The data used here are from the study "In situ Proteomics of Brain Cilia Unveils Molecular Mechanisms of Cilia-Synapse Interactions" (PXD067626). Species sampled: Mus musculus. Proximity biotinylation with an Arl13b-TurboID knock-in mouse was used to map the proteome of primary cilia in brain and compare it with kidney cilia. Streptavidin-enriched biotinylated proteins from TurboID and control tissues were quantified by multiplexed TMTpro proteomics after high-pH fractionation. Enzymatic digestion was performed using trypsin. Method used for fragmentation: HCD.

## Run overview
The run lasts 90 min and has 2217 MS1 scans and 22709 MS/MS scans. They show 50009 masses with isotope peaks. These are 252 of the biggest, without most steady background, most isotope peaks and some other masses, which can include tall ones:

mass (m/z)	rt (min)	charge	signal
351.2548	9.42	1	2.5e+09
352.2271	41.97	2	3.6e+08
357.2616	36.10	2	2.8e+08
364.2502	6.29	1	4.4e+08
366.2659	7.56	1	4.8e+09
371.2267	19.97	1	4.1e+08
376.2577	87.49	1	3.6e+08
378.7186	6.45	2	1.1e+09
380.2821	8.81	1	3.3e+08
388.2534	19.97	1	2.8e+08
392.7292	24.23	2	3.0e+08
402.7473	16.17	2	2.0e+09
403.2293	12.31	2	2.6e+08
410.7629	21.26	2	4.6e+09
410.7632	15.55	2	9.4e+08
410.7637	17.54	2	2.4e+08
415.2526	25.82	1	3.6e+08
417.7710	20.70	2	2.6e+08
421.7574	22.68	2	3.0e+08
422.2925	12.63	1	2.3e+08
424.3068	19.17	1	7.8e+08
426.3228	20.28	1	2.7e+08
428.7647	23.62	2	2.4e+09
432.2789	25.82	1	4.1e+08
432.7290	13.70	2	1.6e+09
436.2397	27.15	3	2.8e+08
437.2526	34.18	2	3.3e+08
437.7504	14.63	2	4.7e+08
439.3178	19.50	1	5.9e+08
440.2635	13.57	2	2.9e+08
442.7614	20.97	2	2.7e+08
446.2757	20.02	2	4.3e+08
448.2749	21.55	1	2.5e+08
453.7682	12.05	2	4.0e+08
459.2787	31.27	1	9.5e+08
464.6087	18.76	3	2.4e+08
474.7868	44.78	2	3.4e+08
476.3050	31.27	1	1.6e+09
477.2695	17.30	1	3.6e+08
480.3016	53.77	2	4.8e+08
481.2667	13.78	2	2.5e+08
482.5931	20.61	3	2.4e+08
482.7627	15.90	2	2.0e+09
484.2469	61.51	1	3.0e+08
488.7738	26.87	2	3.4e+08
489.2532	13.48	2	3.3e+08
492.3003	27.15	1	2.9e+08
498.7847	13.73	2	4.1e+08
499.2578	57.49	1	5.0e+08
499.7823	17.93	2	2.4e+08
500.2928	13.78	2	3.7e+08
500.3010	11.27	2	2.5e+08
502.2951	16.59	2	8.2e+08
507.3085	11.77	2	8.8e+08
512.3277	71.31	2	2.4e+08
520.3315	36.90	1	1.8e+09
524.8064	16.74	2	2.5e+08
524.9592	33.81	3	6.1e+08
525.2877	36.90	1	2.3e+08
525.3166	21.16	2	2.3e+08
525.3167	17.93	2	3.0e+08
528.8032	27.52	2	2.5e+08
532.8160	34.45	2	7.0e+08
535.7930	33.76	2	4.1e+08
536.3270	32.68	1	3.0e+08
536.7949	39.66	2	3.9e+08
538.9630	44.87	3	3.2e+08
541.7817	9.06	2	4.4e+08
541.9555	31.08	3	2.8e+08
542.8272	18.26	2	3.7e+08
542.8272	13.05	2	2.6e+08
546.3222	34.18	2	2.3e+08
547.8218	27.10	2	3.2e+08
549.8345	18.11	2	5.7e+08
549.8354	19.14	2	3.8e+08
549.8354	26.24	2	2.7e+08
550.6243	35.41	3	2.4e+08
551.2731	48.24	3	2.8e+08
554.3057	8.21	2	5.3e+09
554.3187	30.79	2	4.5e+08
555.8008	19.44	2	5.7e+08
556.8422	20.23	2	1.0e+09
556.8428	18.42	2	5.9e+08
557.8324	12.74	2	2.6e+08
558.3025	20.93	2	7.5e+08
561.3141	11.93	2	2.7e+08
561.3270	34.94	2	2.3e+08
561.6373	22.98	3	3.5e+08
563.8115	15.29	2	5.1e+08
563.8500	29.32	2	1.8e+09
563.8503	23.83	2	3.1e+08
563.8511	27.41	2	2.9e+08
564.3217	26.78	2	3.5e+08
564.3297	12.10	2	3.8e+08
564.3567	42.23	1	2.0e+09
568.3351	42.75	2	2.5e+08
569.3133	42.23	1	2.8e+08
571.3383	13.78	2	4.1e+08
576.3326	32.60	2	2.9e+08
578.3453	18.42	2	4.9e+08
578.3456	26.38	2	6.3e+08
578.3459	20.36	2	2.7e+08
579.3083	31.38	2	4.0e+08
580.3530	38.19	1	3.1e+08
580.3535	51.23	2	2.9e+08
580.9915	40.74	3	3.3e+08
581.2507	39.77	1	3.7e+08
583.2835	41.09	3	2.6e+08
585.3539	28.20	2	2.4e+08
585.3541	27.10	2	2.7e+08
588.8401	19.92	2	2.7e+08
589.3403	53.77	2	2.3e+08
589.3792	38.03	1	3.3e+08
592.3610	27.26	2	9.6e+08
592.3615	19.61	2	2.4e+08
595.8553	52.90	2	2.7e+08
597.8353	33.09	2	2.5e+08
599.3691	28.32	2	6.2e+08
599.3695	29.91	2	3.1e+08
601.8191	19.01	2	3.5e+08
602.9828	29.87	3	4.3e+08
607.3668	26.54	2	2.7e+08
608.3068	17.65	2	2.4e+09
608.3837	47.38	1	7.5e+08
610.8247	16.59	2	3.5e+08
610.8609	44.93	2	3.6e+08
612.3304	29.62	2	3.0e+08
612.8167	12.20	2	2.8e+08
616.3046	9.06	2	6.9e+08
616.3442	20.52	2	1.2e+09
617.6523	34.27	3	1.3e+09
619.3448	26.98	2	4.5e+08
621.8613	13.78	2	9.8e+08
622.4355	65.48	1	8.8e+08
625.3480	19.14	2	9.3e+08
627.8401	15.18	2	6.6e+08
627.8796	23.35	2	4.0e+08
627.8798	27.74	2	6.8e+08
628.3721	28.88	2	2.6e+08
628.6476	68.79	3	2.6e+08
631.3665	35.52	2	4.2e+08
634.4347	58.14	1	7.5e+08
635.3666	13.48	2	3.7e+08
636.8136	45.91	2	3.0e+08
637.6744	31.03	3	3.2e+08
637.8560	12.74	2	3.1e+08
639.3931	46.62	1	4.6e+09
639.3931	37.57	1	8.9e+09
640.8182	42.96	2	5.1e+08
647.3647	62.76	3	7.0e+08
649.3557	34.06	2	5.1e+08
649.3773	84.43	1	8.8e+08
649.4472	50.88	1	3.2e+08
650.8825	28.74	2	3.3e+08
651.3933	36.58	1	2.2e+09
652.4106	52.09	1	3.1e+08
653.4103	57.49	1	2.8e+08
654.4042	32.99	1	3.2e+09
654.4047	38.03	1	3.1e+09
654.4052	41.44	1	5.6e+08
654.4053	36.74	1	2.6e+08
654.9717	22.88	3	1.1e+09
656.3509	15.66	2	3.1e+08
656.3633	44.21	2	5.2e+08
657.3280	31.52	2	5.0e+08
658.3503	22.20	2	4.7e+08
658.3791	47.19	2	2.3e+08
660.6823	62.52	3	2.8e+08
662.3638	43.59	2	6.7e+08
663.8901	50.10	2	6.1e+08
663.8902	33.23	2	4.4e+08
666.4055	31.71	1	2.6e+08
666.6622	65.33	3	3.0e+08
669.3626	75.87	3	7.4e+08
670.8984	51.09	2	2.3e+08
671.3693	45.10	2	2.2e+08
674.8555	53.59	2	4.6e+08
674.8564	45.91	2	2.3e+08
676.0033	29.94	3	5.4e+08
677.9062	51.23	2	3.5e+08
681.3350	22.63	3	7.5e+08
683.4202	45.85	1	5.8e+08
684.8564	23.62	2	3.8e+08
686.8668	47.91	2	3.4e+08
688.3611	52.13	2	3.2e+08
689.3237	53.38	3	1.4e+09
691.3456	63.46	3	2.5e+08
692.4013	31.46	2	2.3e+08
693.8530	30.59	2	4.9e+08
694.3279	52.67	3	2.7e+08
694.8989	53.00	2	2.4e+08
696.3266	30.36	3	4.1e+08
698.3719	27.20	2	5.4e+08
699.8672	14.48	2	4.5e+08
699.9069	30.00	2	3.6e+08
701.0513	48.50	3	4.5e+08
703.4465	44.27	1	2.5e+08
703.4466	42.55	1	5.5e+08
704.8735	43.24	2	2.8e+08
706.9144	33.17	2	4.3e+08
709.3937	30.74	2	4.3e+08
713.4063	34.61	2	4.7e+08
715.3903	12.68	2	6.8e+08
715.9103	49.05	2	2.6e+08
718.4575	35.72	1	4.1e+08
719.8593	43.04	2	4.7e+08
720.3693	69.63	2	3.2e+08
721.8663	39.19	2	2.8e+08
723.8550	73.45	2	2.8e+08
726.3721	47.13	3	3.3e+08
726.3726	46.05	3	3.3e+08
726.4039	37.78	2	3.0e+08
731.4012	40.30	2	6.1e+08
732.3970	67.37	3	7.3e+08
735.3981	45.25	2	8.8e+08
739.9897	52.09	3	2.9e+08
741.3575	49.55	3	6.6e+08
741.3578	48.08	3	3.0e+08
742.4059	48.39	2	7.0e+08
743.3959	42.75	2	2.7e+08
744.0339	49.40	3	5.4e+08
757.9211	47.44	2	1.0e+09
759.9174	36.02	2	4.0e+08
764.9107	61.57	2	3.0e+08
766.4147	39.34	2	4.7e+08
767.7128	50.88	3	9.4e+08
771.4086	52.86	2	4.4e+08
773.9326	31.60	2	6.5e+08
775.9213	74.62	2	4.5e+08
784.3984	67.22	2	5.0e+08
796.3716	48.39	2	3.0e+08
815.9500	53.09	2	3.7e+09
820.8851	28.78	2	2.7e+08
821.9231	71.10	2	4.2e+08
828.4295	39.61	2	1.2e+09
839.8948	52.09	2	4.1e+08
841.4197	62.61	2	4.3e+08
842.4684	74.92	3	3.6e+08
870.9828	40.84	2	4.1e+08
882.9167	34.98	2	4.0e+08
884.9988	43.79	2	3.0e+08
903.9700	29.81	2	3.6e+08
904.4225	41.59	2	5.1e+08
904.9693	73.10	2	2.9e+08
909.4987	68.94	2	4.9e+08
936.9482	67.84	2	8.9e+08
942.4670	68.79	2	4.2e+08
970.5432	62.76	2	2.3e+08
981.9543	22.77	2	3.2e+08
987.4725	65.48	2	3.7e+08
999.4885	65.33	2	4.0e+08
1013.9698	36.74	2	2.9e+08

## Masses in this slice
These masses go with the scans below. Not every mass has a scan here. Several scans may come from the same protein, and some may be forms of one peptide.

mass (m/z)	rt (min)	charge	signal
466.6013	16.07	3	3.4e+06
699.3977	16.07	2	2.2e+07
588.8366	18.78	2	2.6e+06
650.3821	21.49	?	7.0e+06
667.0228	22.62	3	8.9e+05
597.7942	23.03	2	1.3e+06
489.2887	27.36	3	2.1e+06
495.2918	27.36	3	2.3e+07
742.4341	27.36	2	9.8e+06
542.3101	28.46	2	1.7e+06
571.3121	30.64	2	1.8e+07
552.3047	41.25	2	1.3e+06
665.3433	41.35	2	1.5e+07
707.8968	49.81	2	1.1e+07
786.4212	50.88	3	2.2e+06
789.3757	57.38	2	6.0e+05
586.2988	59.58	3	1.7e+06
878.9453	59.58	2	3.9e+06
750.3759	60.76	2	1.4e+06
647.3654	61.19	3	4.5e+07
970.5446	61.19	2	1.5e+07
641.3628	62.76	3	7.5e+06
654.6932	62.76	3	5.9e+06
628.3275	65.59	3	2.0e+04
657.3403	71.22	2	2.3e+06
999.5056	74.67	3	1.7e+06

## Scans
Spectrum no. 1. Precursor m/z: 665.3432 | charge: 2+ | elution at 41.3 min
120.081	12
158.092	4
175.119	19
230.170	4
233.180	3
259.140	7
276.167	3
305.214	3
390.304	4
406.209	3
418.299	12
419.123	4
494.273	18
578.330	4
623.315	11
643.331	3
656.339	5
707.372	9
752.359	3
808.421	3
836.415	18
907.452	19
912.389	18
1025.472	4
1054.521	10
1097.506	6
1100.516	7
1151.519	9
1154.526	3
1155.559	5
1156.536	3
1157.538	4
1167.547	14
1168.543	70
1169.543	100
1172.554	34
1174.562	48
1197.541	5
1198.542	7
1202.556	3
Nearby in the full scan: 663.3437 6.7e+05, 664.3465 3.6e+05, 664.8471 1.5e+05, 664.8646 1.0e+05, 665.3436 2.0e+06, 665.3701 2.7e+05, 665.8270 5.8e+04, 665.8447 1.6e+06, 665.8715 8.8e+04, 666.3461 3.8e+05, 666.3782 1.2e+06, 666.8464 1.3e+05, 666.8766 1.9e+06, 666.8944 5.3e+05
Proposed peptide: [+304.2071]-IC[+57.0215]EEAFTR
Match confidence: 0.99
Next best: -
From: 2-oxoglutarate dehydrogenase complex component E1 (Ogdh, Q60597)
Ions assigned:
m/z 120.081: imm(F)
m/z 158.092: y1-NH3
m/z 175.119: y1
m/z 259.140: y2-NH3
m/z 276.167: y2
m/z 305.214: whole tag
m/z 390.304: a1
m/z 406.209: y3-NH3
m/z 418.299: b1
m/z 419.123: int. C[+57.0215]EE
m/z 494.273: y4
m/z 578.330: b2
m/z 623.315: y5
m/z 656.339: precursor-H2O(2+)
m/z 707.372: b3
m/z 752.359: y6
m/z 808.421: a4
m/z 836.415: b4
m/z 907.452: b5
m/z 912.389: y7
m/z 1054.521: b6
m/z 1155.559: b7

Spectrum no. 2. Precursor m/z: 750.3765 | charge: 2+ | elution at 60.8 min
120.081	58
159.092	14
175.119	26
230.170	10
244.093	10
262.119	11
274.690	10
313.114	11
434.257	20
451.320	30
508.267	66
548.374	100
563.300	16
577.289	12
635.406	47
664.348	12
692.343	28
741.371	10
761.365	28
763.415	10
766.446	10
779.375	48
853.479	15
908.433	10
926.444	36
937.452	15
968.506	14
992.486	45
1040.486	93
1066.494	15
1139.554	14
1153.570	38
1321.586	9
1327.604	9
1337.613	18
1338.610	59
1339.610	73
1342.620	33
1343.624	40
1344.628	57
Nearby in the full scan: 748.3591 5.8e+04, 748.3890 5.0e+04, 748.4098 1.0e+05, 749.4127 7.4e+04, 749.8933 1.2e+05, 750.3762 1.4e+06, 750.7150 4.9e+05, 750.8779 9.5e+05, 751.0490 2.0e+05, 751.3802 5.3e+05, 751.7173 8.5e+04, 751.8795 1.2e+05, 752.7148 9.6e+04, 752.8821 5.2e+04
Proposed peptide: [+304.2071]-EETVNDFWR
Match confidence: 0.99
Next best: -
From: Receptor-type tyrosine-protein phosphatase alpha (Ptpra, P18052)
Ions assigned:
m/z 120.081: imm(F)
m/z 159.092: imm(W)
m/z 175.119: y1
m/z 434.257: b1
m/z 508.267: y3
m/z 563.300: b2
m/z 664.348: b3
m/z 741.371: precursor-H2O(2+)
m/z 763.415: b4
m/z 937.452: y7
m/z 992.486: b6
m/z 1066.494: y8
m/z 1139.554: b7

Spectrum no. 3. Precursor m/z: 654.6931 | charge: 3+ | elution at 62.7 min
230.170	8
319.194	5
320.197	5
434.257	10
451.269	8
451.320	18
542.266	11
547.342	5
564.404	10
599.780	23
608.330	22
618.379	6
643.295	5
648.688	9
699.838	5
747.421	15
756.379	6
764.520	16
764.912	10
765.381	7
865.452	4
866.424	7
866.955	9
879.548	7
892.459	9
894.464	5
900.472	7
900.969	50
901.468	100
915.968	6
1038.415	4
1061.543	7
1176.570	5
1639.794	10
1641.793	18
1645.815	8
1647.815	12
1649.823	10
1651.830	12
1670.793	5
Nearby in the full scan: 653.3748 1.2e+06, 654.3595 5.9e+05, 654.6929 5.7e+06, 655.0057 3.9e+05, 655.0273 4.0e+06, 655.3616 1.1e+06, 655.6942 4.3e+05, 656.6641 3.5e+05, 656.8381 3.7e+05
Proposed peptide: [+304.2071]-ELAEAQDDSILK[+304.2071], carrying a sodium ion in place of a proton (+21.982 Da) at an undetermined site
Match confidence: 0.90
Next best: -
From: ATP synthase F(0) complex subunit e, mitochondrial (Atp5me, Q06185)
Ions assigned:
m/z 434.257: b1
m/z 451.320: y1
m/z 547.342: b2
m/z 564.404: y2
m/z 608.330: y8(2+)
m/z 618.379: b3
m/z 648.688: precursor-H2O(3+)
m/z 747.421: b4
m/z 764.520: y4
m/z 764.912: y11(2+)
m/z 879.548: y5

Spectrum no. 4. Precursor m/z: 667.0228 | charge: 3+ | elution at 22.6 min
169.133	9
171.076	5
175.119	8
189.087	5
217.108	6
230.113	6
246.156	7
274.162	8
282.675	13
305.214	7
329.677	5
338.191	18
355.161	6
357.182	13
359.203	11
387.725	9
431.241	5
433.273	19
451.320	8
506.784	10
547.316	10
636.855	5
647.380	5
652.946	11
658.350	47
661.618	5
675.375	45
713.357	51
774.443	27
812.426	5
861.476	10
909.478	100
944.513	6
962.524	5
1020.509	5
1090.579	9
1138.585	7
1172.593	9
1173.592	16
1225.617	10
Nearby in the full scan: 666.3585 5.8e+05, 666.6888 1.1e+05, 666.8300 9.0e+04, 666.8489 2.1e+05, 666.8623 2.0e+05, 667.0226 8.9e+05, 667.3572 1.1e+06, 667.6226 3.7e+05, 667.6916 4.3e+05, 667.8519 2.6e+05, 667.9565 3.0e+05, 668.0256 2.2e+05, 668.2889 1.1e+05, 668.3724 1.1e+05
Proposed peptide: [+304.2071]-QNQVSTQPVPQEPSR
Match confidence: 0.99
Next best: -
From: Catenin delta-2 (Ctnnd2, O35927)
Ions assigned:
m/z 171.076: int. ST-H2O
m/z 175.119: y1
m/z 189.087: int. ST
m/z 230.113: int. TQ
m/z 305.214: whole tag
m/z 355.161: int. PQE
m/z 357.182: y6(2+)
m/z 359.203: y3
m/z 433.273: b1
m/z 547.316: b2
m/z 647.380: a3
m/z 658.350: b3-NH3
m/z 675.375: b3
m/z 713.357: y6
m/z 774.443: b4
m/z 812.426: y7
m/z 861.476: b5
m/z 909.478: y8
m/z 944.513: b6-H2O
m/z 962.524: b6
m/z 1020.509: y9-NH3
m/z 1090.579: b7
m/z 1138.585: y10
m/z 1225.617: y11

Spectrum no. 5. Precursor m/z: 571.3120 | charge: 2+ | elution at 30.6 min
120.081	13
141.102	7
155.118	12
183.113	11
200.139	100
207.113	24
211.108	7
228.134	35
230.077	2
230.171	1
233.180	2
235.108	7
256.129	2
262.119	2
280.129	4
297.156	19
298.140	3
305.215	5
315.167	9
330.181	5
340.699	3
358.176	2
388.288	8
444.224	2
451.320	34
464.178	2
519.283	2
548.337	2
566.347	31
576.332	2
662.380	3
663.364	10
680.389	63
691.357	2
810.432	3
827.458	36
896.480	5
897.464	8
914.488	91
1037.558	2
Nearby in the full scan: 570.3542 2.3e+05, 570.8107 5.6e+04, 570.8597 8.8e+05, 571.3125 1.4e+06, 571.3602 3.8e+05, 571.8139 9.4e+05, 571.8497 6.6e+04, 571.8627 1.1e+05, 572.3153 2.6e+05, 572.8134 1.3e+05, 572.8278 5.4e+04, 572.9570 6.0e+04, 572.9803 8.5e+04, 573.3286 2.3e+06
Proposed peptide: NISFNDK[+304.2071]
Match confidence: 0.99
Next best: -
From: Ezrin (Ezr, P26040) (or a close relative)
Ions assigned:
m/z 120.081: imm(F)
m/z 200.139: a2
m/z 207.113: int. SF-CO
m/z 211.108: b2-NH3
m/z 228.134: b2
m/z 230.077: int. ND
m/z 235.108: int. SF
m/z 262.119: int. FN
m/z 297.156: b3-H2O
m/z 298.140: b3-NH3
m/z 305.215: whole tag
m/z 315.167: b3
m/z 444.224: b4-H2O
m/z 451.320: y1
m/z 464.178: int. SFND
m/z 548.337: y2-H2O
m/z 566.347: y2
m/z 662.380: y3-H2O
m/z 663.364: y3-NH3
m/z 680.389: y3
m/z 810.432: y4-NH3
m/z 827.458: y4
m/z 896.480: y5-H2O
m/z 897.464: y5-NH3
m/z 914.488: y5

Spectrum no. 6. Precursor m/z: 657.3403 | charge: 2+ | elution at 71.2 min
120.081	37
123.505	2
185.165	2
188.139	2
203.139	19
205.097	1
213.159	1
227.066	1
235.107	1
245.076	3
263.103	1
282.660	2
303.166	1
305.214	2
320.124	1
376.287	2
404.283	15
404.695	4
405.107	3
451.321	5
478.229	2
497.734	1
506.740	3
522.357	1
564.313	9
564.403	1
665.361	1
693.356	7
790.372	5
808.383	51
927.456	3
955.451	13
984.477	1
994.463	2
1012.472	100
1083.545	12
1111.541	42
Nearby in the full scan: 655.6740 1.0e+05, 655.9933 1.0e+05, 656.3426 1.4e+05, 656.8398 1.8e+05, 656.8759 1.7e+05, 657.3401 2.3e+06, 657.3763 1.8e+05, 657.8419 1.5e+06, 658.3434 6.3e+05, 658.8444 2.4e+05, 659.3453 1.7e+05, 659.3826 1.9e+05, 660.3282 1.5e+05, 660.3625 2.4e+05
Proposed peptide: [+304.2071]-VC[+57.0215]EDFGVIA
Match confidence: 0.99
Next best: -
From: Glutamine synthetase (Glul, P15105)
Ions assigned:
m/z 120.081: imm(F)
m/z 185.165: int. VI-CO
m/z 203.139: y2
m/z 205.097: int. FG
m/z 213.159: int. VI
m/z 227.066: int. ED-H2O
m/z 235.107: int. DF-CO
m/z 245.076: int. ED
m/z 263.103: int. DF
m/z 305.214: whole tag
m/z 320.124: int. DFG
m/z 376.287: a1
m/z 404.283: b1
m/z 405.107: int. C[+57.0215]ED
m/z 564.313: b2
m/z 665.361: a3
m/z 693.356: b3
m/z 790.372: b4-H2O
m/z 808.383: b4
m/z 927.456: a5
m/z 955.451: b5
m/z 984.477: a6
m/z 994.463: b6-H2O
m/z 1012.472: b6
m/z 1083.545: a7
m/z 1111.541: b7

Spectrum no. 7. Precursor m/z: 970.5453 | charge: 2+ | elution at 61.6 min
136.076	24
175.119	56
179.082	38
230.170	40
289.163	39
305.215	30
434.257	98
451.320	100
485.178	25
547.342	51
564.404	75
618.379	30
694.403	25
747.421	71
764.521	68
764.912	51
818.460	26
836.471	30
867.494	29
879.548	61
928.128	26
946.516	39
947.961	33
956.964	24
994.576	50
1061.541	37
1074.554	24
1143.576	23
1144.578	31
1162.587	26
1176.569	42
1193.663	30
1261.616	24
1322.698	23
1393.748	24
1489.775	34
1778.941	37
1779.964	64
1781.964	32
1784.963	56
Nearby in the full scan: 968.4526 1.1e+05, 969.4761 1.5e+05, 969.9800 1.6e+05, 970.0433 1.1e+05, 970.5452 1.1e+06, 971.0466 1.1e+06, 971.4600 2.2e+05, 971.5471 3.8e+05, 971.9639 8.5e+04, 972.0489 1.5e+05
Against scan 3, this peptide measures about 21.98 Da lighter. Recurring here: that scan's b1, b2, b3, b4, y1, y2, y4 and y5.
Proposed peptide: [+304.2071]-ELAEAQDDSILK[+304.2071]
Match confidence: 0.99
Next best: -
From: ATP synthase F(0) complex subunit e, mitochondrial (Atp5me, Q06185)
Ions assigned:
m/z 305.215: whole tag
m/z 434.257: b1
m/z 451.320: y1
m/z 547.342: b2
m/z 564.404: y2
m/z 618.379: b3
m/z 747.421: b4
m/z 764.521: y4
m/z 818.460: b5
m/z 879.548: y5
m/z 946.516: b6
m/z 994.576: y6
m/z 1061.541: b7
m/z 1176.569: b8
m/z 1193.663: y8
m/z 1322.698: y9
m/z 1393.748: y10
m/z 1489.775: b11

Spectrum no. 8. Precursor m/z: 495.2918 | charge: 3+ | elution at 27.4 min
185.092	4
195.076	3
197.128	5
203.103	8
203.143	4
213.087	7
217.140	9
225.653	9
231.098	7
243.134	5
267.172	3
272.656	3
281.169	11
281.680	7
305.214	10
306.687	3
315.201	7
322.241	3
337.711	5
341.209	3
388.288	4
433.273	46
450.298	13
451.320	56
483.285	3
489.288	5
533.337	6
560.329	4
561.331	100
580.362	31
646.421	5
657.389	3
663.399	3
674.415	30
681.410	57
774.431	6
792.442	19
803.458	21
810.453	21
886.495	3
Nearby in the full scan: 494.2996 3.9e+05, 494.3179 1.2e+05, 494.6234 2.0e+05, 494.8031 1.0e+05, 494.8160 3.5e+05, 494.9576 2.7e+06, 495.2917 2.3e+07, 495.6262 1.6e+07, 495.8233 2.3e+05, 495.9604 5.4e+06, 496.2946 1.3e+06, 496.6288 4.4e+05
Proposed peptide: [+304.2071]-QQLETEK[+304.2071]
Match confidence: 0.99
Next best: -
From: Ezrin (Ezr, P26040)
Ions assigned:
m/z 203.103: int. ET-CO
m/z 213.087: int. ET-H2O
m/z 231.098: int. ET
m/z 243.134: int. LE
m/z 281.680: y2-H2O(2+)
m/z 305.214: whole tag
m/z 341.209: y3(2+)
m/z 433.273: b1
m/z 451.320: y1
m/z 489.288: precursor-H2O(3+)
m/z 533.337: a2
m/z 561.331: b2
m/z 580.362: y2
m/z 646.421: a3
m/z 657.389: b3-NH3
m/z 663.399: y3-H2O
m/z 674.415: b3
m/z 681.410: y3
m/z 792.442: y4-H2O
m/z 803.458: b4
m/z 810.453: y4
m/z 886.495: b5-H2O

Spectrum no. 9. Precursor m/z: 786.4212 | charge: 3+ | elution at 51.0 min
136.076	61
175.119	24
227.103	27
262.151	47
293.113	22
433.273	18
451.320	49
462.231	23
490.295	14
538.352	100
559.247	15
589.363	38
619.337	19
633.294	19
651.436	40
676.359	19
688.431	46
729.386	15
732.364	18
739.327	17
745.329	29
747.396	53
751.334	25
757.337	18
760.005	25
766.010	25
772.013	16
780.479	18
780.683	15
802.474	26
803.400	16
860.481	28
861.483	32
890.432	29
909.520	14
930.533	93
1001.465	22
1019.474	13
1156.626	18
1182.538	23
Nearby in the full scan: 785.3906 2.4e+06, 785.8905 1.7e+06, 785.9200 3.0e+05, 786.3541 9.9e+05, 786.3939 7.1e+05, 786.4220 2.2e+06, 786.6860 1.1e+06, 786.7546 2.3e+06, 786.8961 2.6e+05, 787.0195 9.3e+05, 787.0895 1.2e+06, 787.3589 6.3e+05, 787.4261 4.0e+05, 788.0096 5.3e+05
Proposed peptide: [+304.2071]-QGVVNQPEYEEEISK[+304.2071]
Match confidence: 0.99
Next best: -
From: 2-oxoglutarate dehydrogenase complex component E1 (Ogdh, Q60597)
Ions assigned:
m/z 136.076: imm(Y)
m/z 227.103: int. PE
m/z 293.113: int. EY
m/z 433.273: b1
m/z 451.320: y1
m/z 490.295: b2
m/z 538.352: y2
m/z 589.363: b3
m/z 651.436: y3
m/z 688.431: b4
m/z 780.479: y4
m/z 802.474: b5
m/z 909.520: y5
m/z 930.533: b6
m/z 1156.626: b8

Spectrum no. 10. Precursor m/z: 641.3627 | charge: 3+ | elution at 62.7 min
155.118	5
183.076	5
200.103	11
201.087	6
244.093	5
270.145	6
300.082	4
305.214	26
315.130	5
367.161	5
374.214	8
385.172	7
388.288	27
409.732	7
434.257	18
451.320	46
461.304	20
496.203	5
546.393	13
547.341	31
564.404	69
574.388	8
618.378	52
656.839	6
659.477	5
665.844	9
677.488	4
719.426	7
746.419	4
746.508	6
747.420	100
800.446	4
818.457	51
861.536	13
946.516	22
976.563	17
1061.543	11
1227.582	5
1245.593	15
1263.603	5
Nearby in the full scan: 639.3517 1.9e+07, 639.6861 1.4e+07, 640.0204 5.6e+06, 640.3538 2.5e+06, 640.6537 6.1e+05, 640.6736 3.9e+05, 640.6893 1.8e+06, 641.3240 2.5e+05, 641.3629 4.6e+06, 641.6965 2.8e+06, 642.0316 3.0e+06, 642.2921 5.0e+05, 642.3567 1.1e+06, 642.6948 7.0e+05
Compared with scan 7, this peptide measures about 18.01 Da lighter. Recurring here: that scan's b2, b3, b4, b5, b6, b7, y1 and y2. Shifted by that mass: that scan's y4 to 746.508, y5 to 861.536, y6 to 976.563.
Proposed peptide: [+304.2071]-ELAEAQDDS[-18.0106]ILK[+304.2071]
Match confidence: 0.80
Next best: [+304.2071]-ELAEAQDD[-18.0106]SILK[+304.2071] (0.05)
From: ATP synthase F(0) complex subunit e, mitochondrial (Atp5me, Q06185)
Ions assigned under the best match:
m/z 183.076: int. AE-H2O
m/z 200.103: int. AQ
m/z 201.087: int. AE
m/z 244.093: int. QD
m/z 300.082: int. DDS[-18.0106]
m/z 305.214: whole tag
m/z 315.130: int. AQD
m/z 434.257: b1
m/z 451.320: y1
m/z 546.393: y2-H2O
m/z 547.341: b2
m/z 564.404: y2
m/z 618.378: b3
m/z 659.477: y3-H2O
m/z 677.488: y3
m/z 719.426: a4
m/z 746.508: y4
m/z 747.420: b4
m/z 800.446: b5-H2O
m/z 818.457: b5
m/z 861.536: y5
m/z 946.516: b6
m/z 976.563: y6
m/z 1061.543: b7
m/z 1227.582: b9-H2O
m/z 1245.593: b9

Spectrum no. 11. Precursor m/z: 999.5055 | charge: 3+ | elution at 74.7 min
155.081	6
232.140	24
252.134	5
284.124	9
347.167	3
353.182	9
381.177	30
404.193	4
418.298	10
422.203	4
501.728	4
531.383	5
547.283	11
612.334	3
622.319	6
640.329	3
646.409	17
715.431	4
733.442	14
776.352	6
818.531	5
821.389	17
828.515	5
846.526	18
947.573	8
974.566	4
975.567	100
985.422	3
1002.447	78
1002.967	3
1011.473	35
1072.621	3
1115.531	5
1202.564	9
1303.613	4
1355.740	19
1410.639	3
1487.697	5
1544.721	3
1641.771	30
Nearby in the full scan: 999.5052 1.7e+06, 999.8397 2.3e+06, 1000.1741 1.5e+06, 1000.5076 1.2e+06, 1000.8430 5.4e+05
Proposed peptide: [+304.2071]-LLDSLEPPGEPGPSTSIPENDTVDGR
Match confidence: 0.99
Next best: -
From: TFG protein (Tfg, Q9Z1A1)
Ions assigned:
m/z 155.081: int. PG
m/z 232.140: y2
m/z 252.134: int. PPG
m/z 284.124: int. PGE
m/z 347.167: y3
m/z 381.177: int. EPPG
m/z 418.298: b1
m/z 501.728: y9(2+)
m/z 531.383: b2
m/z 547.283: y5
m/z 646.409: b3
m/z 715.431: b4-H2O
m/z 733.442: b4
m/z 776.352: y7
m/z 818.531: a5
m/z 821.389: y16(2+)
m/z 828.515: b5-H2O
m/z 846.526: b5
m/z 947.573: a6
m/z 975.567: b6
m/z 985.422: y9-NH3
m/z 1002.447: y9
m/z 1002.967: y20-NH3(2+)
m/z 1011.473: y20(2+)
m/z 1072.621: b7
m/z 1115.531: y10
m/z 1202.564: y11
m/z 1303.613: y12
m/z 1355.740: b10
m/z 1487.697: y14
m/z 1544.721: y15
m/z 1641.771: y16

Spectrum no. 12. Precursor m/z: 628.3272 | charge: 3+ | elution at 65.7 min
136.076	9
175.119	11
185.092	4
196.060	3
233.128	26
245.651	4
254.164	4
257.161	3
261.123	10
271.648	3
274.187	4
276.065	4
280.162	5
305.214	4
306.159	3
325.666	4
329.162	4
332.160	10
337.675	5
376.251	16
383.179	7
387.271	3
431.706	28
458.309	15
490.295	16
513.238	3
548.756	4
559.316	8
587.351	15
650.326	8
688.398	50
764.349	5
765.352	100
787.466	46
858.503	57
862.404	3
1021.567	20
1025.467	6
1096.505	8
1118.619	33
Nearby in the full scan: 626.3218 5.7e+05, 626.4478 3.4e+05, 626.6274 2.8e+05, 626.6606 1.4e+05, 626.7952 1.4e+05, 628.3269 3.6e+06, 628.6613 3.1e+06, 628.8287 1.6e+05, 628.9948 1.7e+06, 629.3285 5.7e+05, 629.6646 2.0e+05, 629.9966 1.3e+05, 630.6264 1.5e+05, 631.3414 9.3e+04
Proposed peptide: [+304.2071]-ANC[+57.0215]DPYAVTEAIVR
Match confidence: 0.99
Next best: -
From: Glutamine synthetase (Glul, P15105)
Ions assigned:
m/z 136.076: imm(Y)
m/z 175.119: y1
m/z 233.128: int. PY-CO
m/z 257.161: y2-NH3
m/z 261.123: int. PY
m/z 274.187: y2
m/z 276.065: int. C[+57.0215]D
m/z 305.214: whole tag
m/z 332.160: int. PYA
m/z 376.251: b1
m/z 387.271: y3
m/z 458.309: y4
m/z 490.295: b2
m/z 587.351: y5
m/z 650.326: b3
m/z 688.398: y6
m/z 765.352: b4
m/z 787.466: y7
m/z 858.503: y8
m/z 862.404: b5
m/z 1021.567: y9
m/z 1025.467: b6
m/z 1096.505: b7
m/z 1118.619: y10

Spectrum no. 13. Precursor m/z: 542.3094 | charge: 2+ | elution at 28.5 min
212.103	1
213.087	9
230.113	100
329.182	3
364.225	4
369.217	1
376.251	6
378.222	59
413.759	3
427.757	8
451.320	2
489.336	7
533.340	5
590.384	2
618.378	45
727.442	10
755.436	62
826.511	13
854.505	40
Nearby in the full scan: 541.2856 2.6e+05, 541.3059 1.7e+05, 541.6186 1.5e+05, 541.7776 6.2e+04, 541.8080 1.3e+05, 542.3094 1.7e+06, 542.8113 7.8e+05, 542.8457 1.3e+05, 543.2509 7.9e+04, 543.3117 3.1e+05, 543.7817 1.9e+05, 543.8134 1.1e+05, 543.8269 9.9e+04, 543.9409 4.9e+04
Proposed peptide: [+304.2071]-ALEHVPN
Match confidence: 0.98
Next best: -
From: Pre-mRNA-processing factor 6 (Prpf6, Q91YR7)
Ions assigned:
m/z 212.103: y2-H2O
m/z 213.087: y2-NH3
m/z 230.113: y2
m/z 329.182: y3
m/z 369.217: b4-H2O(2+)
m/z 376.251: b1
m/z 378.222: b4(2+)
m/z 427.757: b5(2+)
m/z 489.336: b2
m/z 590.384: a3
m/z 618.378: b3
m/z 727.442: a4
m/z 755.436: b4
m/z 826.511: a5
m/z 854.505: b5

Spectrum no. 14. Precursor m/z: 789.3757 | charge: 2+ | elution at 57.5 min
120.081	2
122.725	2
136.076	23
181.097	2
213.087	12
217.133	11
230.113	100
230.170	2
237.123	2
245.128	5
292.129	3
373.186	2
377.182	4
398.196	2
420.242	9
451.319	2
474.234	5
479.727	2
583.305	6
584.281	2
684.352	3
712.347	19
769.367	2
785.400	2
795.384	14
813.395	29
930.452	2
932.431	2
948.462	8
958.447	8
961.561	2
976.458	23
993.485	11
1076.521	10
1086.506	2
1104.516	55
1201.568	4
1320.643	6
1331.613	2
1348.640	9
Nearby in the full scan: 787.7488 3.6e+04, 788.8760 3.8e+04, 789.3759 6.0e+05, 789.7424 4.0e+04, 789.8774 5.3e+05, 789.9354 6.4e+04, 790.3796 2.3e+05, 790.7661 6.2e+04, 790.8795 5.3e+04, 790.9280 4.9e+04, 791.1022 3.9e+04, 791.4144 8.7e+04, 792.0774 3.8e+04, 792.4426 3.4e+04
Proposed peptide: [+304.2071]-DYETYQPFPN
Match confidence: 0.99
Next best: -
From: Catenin delta-2 (Ctnnd2, O35927)
Ions assigned:
m/z 120.081: imm(F)
m/z 136.076: imm(Y)
m/z 213.087: y2-NH3
m/z 217.133: int. PF-CO
m/z 230.113: y2
m/z 245.128: int. PF
m/z 292.129: int. YQ
m/z 373.186: int. QPF
m/z 377.182: y3
m/z 420.242: b1
m/z 474.234: y4
m/z 583.305: b2
m/z 684.352: a3
m/z 712.347: b3
m/z 785.400: a4
m/z 795.384: b4-H2O
m/z 813.395: b4
m/z 948.462: a5
m/z 958.447: b5-H2O
m/z 976.458: b5
m/z 1076.521: a6
m/z 1086.506: b6-H2O
m/z 1104.516: b6
m/z 1201.568: b7
m/z 1320.643: a8
m/z 1331.613: b8-NH3
m/z 1348.640: b8

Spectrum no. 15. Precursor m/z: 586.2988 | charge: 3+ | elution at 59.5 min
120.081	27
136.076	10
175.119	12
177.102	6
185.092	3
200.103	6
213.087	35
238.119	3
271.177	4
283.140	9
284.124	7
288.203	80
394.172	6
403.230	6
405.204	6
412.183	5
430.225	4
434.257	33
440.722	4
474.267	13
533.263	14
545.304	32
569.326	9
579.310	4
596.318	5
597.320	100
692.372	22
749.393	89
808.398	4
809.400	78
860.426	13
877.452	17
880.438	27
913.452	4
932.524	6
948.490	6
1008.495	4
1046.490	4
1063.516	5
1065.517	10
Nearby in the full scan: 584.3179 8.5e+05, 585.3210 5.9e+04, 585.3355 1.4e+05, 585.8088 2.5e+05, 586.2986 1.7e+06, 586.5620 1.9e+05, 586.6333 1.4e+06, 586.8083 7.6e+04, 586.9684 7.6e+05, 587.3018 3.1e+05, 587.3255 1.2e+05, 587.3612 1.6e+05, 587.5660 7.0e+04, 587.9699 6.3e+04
Proposed peptide: [+304.2071]-EYPDAQGFAADIR
Match confidence: 0.99
Next best: -
From: Bromodomain-containing protein 3 (Brd3, Q8K2F0)
Ions assigned:
m/z 120.081: imm(F)
m/z 136.076: imm(Y)
m/z 175.119: y1
m/z 185.092: int. PD-CO
m/z 200.103: int. AQ
m/z 213.087: int. PD
m/z 271.177: y2-NH3
m/z 284.124: int. PDA
m/z 288.203: y2
m/z 403.230: y3
m/z 412.183: int. PDAQ
m/z 430.225: y8-H2O(2+)
m/z 434.257: b1
m/z 474.267: y4
m/z 545.304: y5
m/z 569.326: a2
m/z 579.310: b2-H2O
m/z 597.320: b2
m/z 692.372: y6
m/z 749.393: y7
m/z 809.400: b4
m/z 860.426: y8-NH3
m/z 877.452: y8
m/z 880.438: b5
m/z 948.490: y9
m/z 1008.495: b6
m/z 1046.490: y10-NH3
m/z 1063.516: y10
m/z 1065.517: b7

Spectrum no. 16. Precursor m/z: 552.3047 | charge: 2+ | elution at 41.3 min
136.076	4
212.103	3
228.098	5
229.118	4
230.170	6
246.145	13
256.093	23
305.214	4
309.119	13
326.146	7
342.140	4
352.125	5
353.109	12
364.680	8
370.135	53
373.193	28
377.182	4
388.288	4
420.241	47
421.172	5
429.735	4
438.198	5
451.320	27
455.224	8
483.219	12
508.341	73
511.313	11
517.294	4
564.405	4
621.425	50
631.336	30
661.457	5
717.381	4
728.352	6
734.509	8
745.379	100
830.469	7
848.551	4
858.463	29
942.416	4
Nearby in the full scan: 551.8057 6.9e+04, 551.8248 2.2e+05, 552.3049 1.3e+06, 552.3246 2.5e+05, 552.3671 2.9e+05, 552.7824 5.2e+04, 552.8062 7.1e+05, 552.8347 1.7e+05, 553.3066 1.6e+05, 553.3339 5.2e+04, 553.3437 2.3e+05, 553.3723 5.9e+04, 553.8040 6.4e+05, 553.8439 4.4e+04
Proposed peptide: [+304.2071]-DPNNLLN
Match confidence: 0.95
Next best: -
From: 26S proteasome non-ATPase regulatory subunit 12 (Psmd12, Q9D8W5)
Ions assigned:
m/z 229.118: y2-NH3
m/z 246.145: y2
m/z 305.214: whole tag
m/z 326.146: int. PNN
m/z 420.241: b1
m/z 517.294: b2
m/z 631.336: b3
m/z 717.381: a4
m/z 728.352: b4-NH3
m/z 745.379: b4
m/z 830.469: a5
m/z 858.463: b5

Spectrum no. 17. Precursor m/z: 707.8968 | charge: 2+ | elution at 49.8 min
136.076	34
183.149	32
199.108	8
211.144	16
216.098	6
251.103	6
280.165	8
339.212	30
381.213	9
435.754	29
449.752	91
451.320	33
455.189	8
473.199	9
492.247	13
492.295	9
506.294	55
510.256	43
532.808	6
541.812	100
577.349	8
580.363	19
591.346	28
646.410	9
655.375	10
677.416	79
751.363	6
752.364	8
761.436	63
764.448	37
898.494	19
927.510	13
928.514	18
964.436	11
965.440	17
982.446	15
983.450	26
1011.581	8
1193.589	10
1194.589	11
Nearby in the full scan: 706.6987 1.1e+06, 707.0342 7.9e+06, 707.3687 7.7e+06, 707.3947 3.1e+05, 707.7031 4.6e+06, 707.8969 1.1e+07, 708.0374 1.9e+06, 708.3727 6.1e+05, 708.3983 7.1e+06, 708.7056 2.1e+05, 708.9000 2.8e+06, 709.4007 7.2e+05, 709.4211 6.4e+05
Proposed peptide: [+304.2071]-LVEDHLAVQS
Match confidence: 0.99
Next best: -
From: 2-oxoglutarate dehydrogenase complex component E1 (Ogdh, Q60597)
Ions assigned:
m/z 216.098: y2-H2O
m/z 449.752: b5(2+)
m/z 506.294: b6(2+)
m/z 532.808: b7-H2O(2+)
m/z 541.812: b7(2+)
m/z 591.346: b8(2+)
m/z 646.410: b3
m/z 655.375: b9(2+)
m/z 752.364: y7-NH3
m/z 761.436: b4
m/z 898.494: b5
m/z 1011.581: b6

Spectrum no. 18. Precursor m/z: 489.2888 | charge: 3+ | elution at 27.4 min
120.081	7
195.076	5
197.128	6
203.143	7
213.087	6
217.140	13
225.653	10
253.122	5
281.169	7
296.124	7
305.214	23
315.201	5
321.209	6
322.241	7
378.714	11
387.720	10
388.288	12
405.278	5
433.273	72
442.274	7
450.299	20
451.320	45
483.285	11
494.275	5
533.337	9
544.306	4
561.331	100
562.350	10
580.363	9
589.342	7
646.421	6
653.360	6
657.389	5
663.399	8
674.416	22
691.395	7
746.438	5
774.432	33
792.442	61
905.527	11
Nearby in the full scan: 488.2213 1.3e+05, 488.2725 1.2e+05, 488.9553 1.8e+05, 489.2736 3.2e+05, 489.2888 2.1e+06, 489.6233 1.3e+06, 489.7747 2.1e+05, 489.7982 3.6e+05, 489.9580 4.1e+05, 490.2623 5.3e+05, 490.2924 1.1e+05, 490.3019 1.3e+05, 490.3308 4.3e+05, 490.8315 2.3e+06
Against scan 8, the neutral mass is about 18.01 Da lighter. The peaks in common include scan 8's b1, b2, b3, y1 and y2. Moved by the same mass: scan 8's y3 to 663.399, y4 to 792.442.
Proposed peptide: [+304.2071]-QQLET[-18.0106]EK[+304.2071]
Match confidence: 0.75
Next best: [+304.2071]-QQLE[-18.0106]TEK[+304.2071] (0.10)
From: Ezrin (Ezr, P26040)
Ions assigned under the best match:
m/z 195.076: int. ET[-18.0106]-H2O
m/z 213.087: int. ET[-18.0106]
m/z 305.214: whole tag
m/z 387.720: y4-H2O(2+)
m/z 405.278: a1
m/z 433.273: b1
m/z 451.320: y1
m/z 483.285: precursor-H2O(3+)
m/z 533.337: a2
m/z 544.306: b2-NH3
m/z 561.331: b2
m/z 562.350: y2-H2O
m/z 580.363: y2
m/z 646.421: a3
m/z 657.389: b3-NH3
m/z 663.399: y3
m/z 674.416: b3
m/z 774.432: y4-H2O
m/z 792.442: y4
m/z 905.527: y5

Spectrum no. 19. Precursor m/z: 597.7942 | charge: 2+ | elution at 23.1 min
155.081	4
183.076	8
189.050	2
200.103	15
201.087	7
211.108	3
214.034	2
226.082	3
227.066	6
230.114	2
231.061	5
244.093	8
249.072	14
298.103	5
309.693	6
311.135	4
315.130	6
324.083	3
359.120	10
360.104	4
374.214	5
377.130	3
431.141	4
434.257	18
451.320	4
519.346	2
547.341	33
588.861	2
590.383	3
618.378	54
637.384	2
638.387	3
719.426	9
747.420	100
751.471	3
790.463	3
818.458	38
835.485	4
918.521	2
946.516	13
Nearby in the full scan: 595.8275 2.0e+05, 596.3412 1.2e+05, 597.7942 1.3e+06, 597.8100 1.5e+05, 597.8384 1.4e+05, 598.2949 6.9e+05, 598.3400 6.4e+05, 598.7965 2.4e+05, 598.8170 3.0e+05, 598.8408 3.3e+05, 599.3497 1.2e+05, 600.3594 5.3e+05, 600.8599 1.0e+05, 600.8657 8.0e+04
Relative to scan 7, the neutral mass is about 745.50 Da lighter. The peaks in common include that scan's b1, b2, b3, b4, b5 and b6. Moved by the same mass: scan 7's y6 to 249.072 (y2 here).
Proposed peptide: [+304.2071]-ELAEAQDD
Match confidence: 0.99
Next best: -
From: ATP synthase F(0) complex subunit e, mitochondrial (Atp5me, Q06185)
Ions assigned:
m/z 183.076: int. AE-H2O
m/z 200.103: int. AQ
m/z 201.087: int. AE
m/z 231.061: y2-H2O
m/z 244.093: int. QD
m/z 249.072: y2
m/z 315.130: int. AQD
m/z 359.120: y3-H2O
m/z 360.104: y3-NH3
m/z 377.130: y3
m/z 431.141: y4-NH3
m/z 434.257: b1
m/z 519.346: a2
m/z 547.341: b2
m/z 590.383: a3
m/z 618.378: b3
m/z 719.426: a4
m/z 747.420: b4
m/z 790.463: a5
m/z 818.458: b5
m/z 918.521: a6
m/z 946.516: b6

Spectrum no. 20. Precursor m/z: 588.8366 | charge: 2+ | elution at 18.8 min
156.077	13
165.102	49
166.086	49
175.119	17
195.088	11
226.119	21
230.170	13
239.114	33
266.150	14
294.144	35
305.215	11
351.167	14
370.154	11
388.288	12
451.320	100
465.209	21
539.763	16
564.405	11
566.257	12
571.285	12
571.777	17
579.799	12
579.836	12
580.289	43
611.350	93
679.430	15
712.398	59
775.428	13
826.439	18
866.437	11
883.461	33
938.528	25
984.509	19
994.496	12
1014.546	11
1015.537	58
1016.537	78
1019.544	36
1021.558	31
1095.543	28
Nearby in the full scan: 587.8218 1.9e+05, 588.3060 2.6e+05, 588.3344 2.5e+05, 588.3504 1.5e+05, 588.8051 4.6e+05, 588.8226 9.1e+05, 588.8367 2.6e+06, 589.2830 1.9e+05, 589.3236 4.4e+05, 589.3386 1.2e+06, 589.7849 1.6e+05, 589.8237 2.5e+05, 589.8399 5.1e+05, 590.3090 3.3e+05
Proposed peptide: [+304.2071]-ANGVEINR
Match confidence: 0.50
Next best: -
From: Pre-mRNA-processing factor 6 (Prpf6, Q91YR7), if the peptide is right
Ions assigned:
m/z 175.119: y1
m/z 266.150: y4(2+)
m/z 305.215: whole tag
m/z 579.836: precursor-H2O(2+)
m/z 775.428: b5

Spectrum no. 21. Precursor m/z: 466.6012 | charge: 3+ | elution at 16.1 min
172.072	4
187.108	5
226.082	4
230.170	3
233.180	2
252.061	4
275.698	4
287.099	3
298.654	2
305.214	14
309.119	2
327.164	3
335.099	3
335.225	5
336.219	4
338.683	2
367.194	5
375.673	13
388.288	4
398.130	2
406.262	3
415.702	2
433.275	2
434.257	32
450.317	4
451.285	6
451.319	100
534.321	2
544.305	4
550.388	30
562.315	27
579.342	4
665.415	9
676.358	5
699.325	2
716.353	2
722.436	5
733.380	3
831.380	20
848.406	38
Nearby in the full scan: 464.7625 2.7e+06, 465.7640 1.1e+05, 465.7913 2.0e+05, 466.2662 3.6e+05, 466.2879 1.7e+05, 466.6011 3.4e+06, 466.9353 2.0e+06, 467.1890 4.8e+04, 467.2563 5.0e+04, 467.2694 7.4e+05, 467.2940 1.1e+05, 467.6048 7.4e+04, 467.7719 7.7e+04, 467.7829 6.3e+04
Proposed peptide: [+304.2071]-EQNGDVK[+304.2071]
Match confidence: 0.99
Next best: -
From: 26S proteasome non-ATPase regulatory subunit 12 (Psmd12, Q9D8W5)
Ions assigned:
m/z 172.072: int. NG
m/z 275.698: y2(2+)
m/z 287.099: int. NGD
m/z 305.214: whole tag
m/z 406.262: a1
m/z 434.257: b1
m/z 451.319: y1
m/z 534.321: a2
m/z 544.305: b2-H2O
m/z 550.388: y2
m/z 562.315: b2
m/z 665.415: y3
m/z 676.358: b3
m/z 716.353: b4-NH3
m/z 722.436: y4
m/z 733.380: b4
m/z 831.380: b5-NH3
m/z 848.406: b5

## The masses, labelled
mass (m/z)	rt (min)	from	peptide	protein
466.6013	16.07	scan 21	[+304.2071]-EQNGDVK[+304.2071]	Psmd12
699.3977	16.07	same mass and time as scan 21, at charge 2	[+304.2071]-EQNGDVK[+304.2071]	Psmd12
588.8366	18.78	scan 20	[+304.2071]-ANGVEINR (uncertain)	Prpf6, if the peptide is right
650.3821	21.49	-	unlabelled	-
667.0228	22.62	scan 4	[+304.2071]-QNQVSTQPVPQEPSR	Ctnnd2
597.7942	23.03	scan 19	[+304.2071]-ELAEAQDD	Atp5me
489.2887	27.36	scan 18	[+304.2071]-QQLET[-18.0106]EK[+304.2071] (site uncertain)	Ezr
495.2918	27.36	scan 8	[+304.2071]-QQLETEK[+304.2071]	Ezr
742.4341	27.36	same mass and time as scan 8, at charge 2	[+304.2071]-QQLETEK[+304.2071]	Ezr
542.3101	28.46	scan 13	[+304.2071]-ALEHVPN	Prpf6
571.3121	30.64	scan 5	NISFNDK[+304.2071]	Ezr (or a close relative)
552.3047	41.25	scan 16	[+304.2071]-DPNNLLN	Psmd12
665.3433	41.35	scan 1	[+304.2071]-IC[+57.0215]EEAFTR	Ogdh
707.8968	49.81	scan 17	[+304.2071]-LVEDHLAVQS	Ogdh
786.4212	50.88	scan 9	[+304.2071]-QGVVNQPEYEEEISK[+304.2071]	Ogdh
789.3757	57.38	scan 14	[+304.2071]-DYETYQPFPN	Ctnnd2
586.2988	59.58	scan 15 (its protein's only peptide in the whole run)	[+304.2071]-EYPDAQGFAADIR	Brd3 (rests on one peptide)
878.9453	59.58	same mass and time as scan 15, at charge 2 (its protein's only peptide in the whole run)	[+304.2071]-EYPDAQGFAADIR	Brd3 (rests on one peptide)
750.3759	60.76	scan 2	[+304.2071]-EETVNDFWR	Ptpra
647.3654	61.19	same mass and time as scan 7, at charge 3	[+304.2071]-ELAEAQDDSILK[+304.2071]	Atp5me
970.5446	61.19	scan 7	[+304.2071]-ELAEAQDDSILK[+304.2071]	Atp5me
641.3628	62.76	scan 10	[+304.2071]-ELAEAQDDS[-18.0106]ILK[+304.2071] (site uncertain)	Atp5me
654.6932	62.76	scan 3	[+304.2071]-ELAEAQDDSILK[+304.2071] + a sodium ion in place of a proton (+21.982 Da) (site open)	Atp5me
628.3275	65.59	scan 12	[+304.2071]-ANC[+57.0215]DPYAVTEAIVR	Glul
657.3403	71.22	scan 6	[+304.2071]-VC[+57.0215]EDFGVIA	Glul
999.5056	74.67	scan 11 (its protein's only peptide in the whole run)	[+304.2071]-LLDSLEPPGEPGPSTSIPENDTVDGR	Tfg (rests on one peptide)

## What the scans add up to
- Scans 1, 9 and 17: 3 peptides of 2-oxoglutarate dehydrogenase complex component E1 (Ogdh, Q60597). These scans cover residues 123-132, 547-561 and 565-572 of its 1023 residues.
- Scans 3, 7, 10 and 19: 2 peptides of ATP synthase F(0) complex subunit e, mitochondrial (Atp5me, Q06185). These scans cover residues 60-71 of its 71 residues.
- Scans 4 and 14: 2 peptides of Catenin delta-2 (Ctnnd2, O35927). These scans cover residues 1159-1173 and 1175-1184 of its 1247 residues.
- Scans 5, 8 and 18: 2 peptides of Ezrin (Ezr, P26040). These scans cover residues 247-253 and 321-327 of its 586 residues. 1 of the peptides could also come from a close relative.
- Scans 6 and 12: 2 peptides of Glutamine synthetase (Glul, P15105). These scans cover residues 228-236 and 344-357 of its 373 residues.
- Scans 16 and 21: 2 peptides of 26S proteasome non-ATPase regulatory subunit 12 (Psmd12, Q9D8W5). These scans cover residues 154-160 and 420-426 of its 456 residues.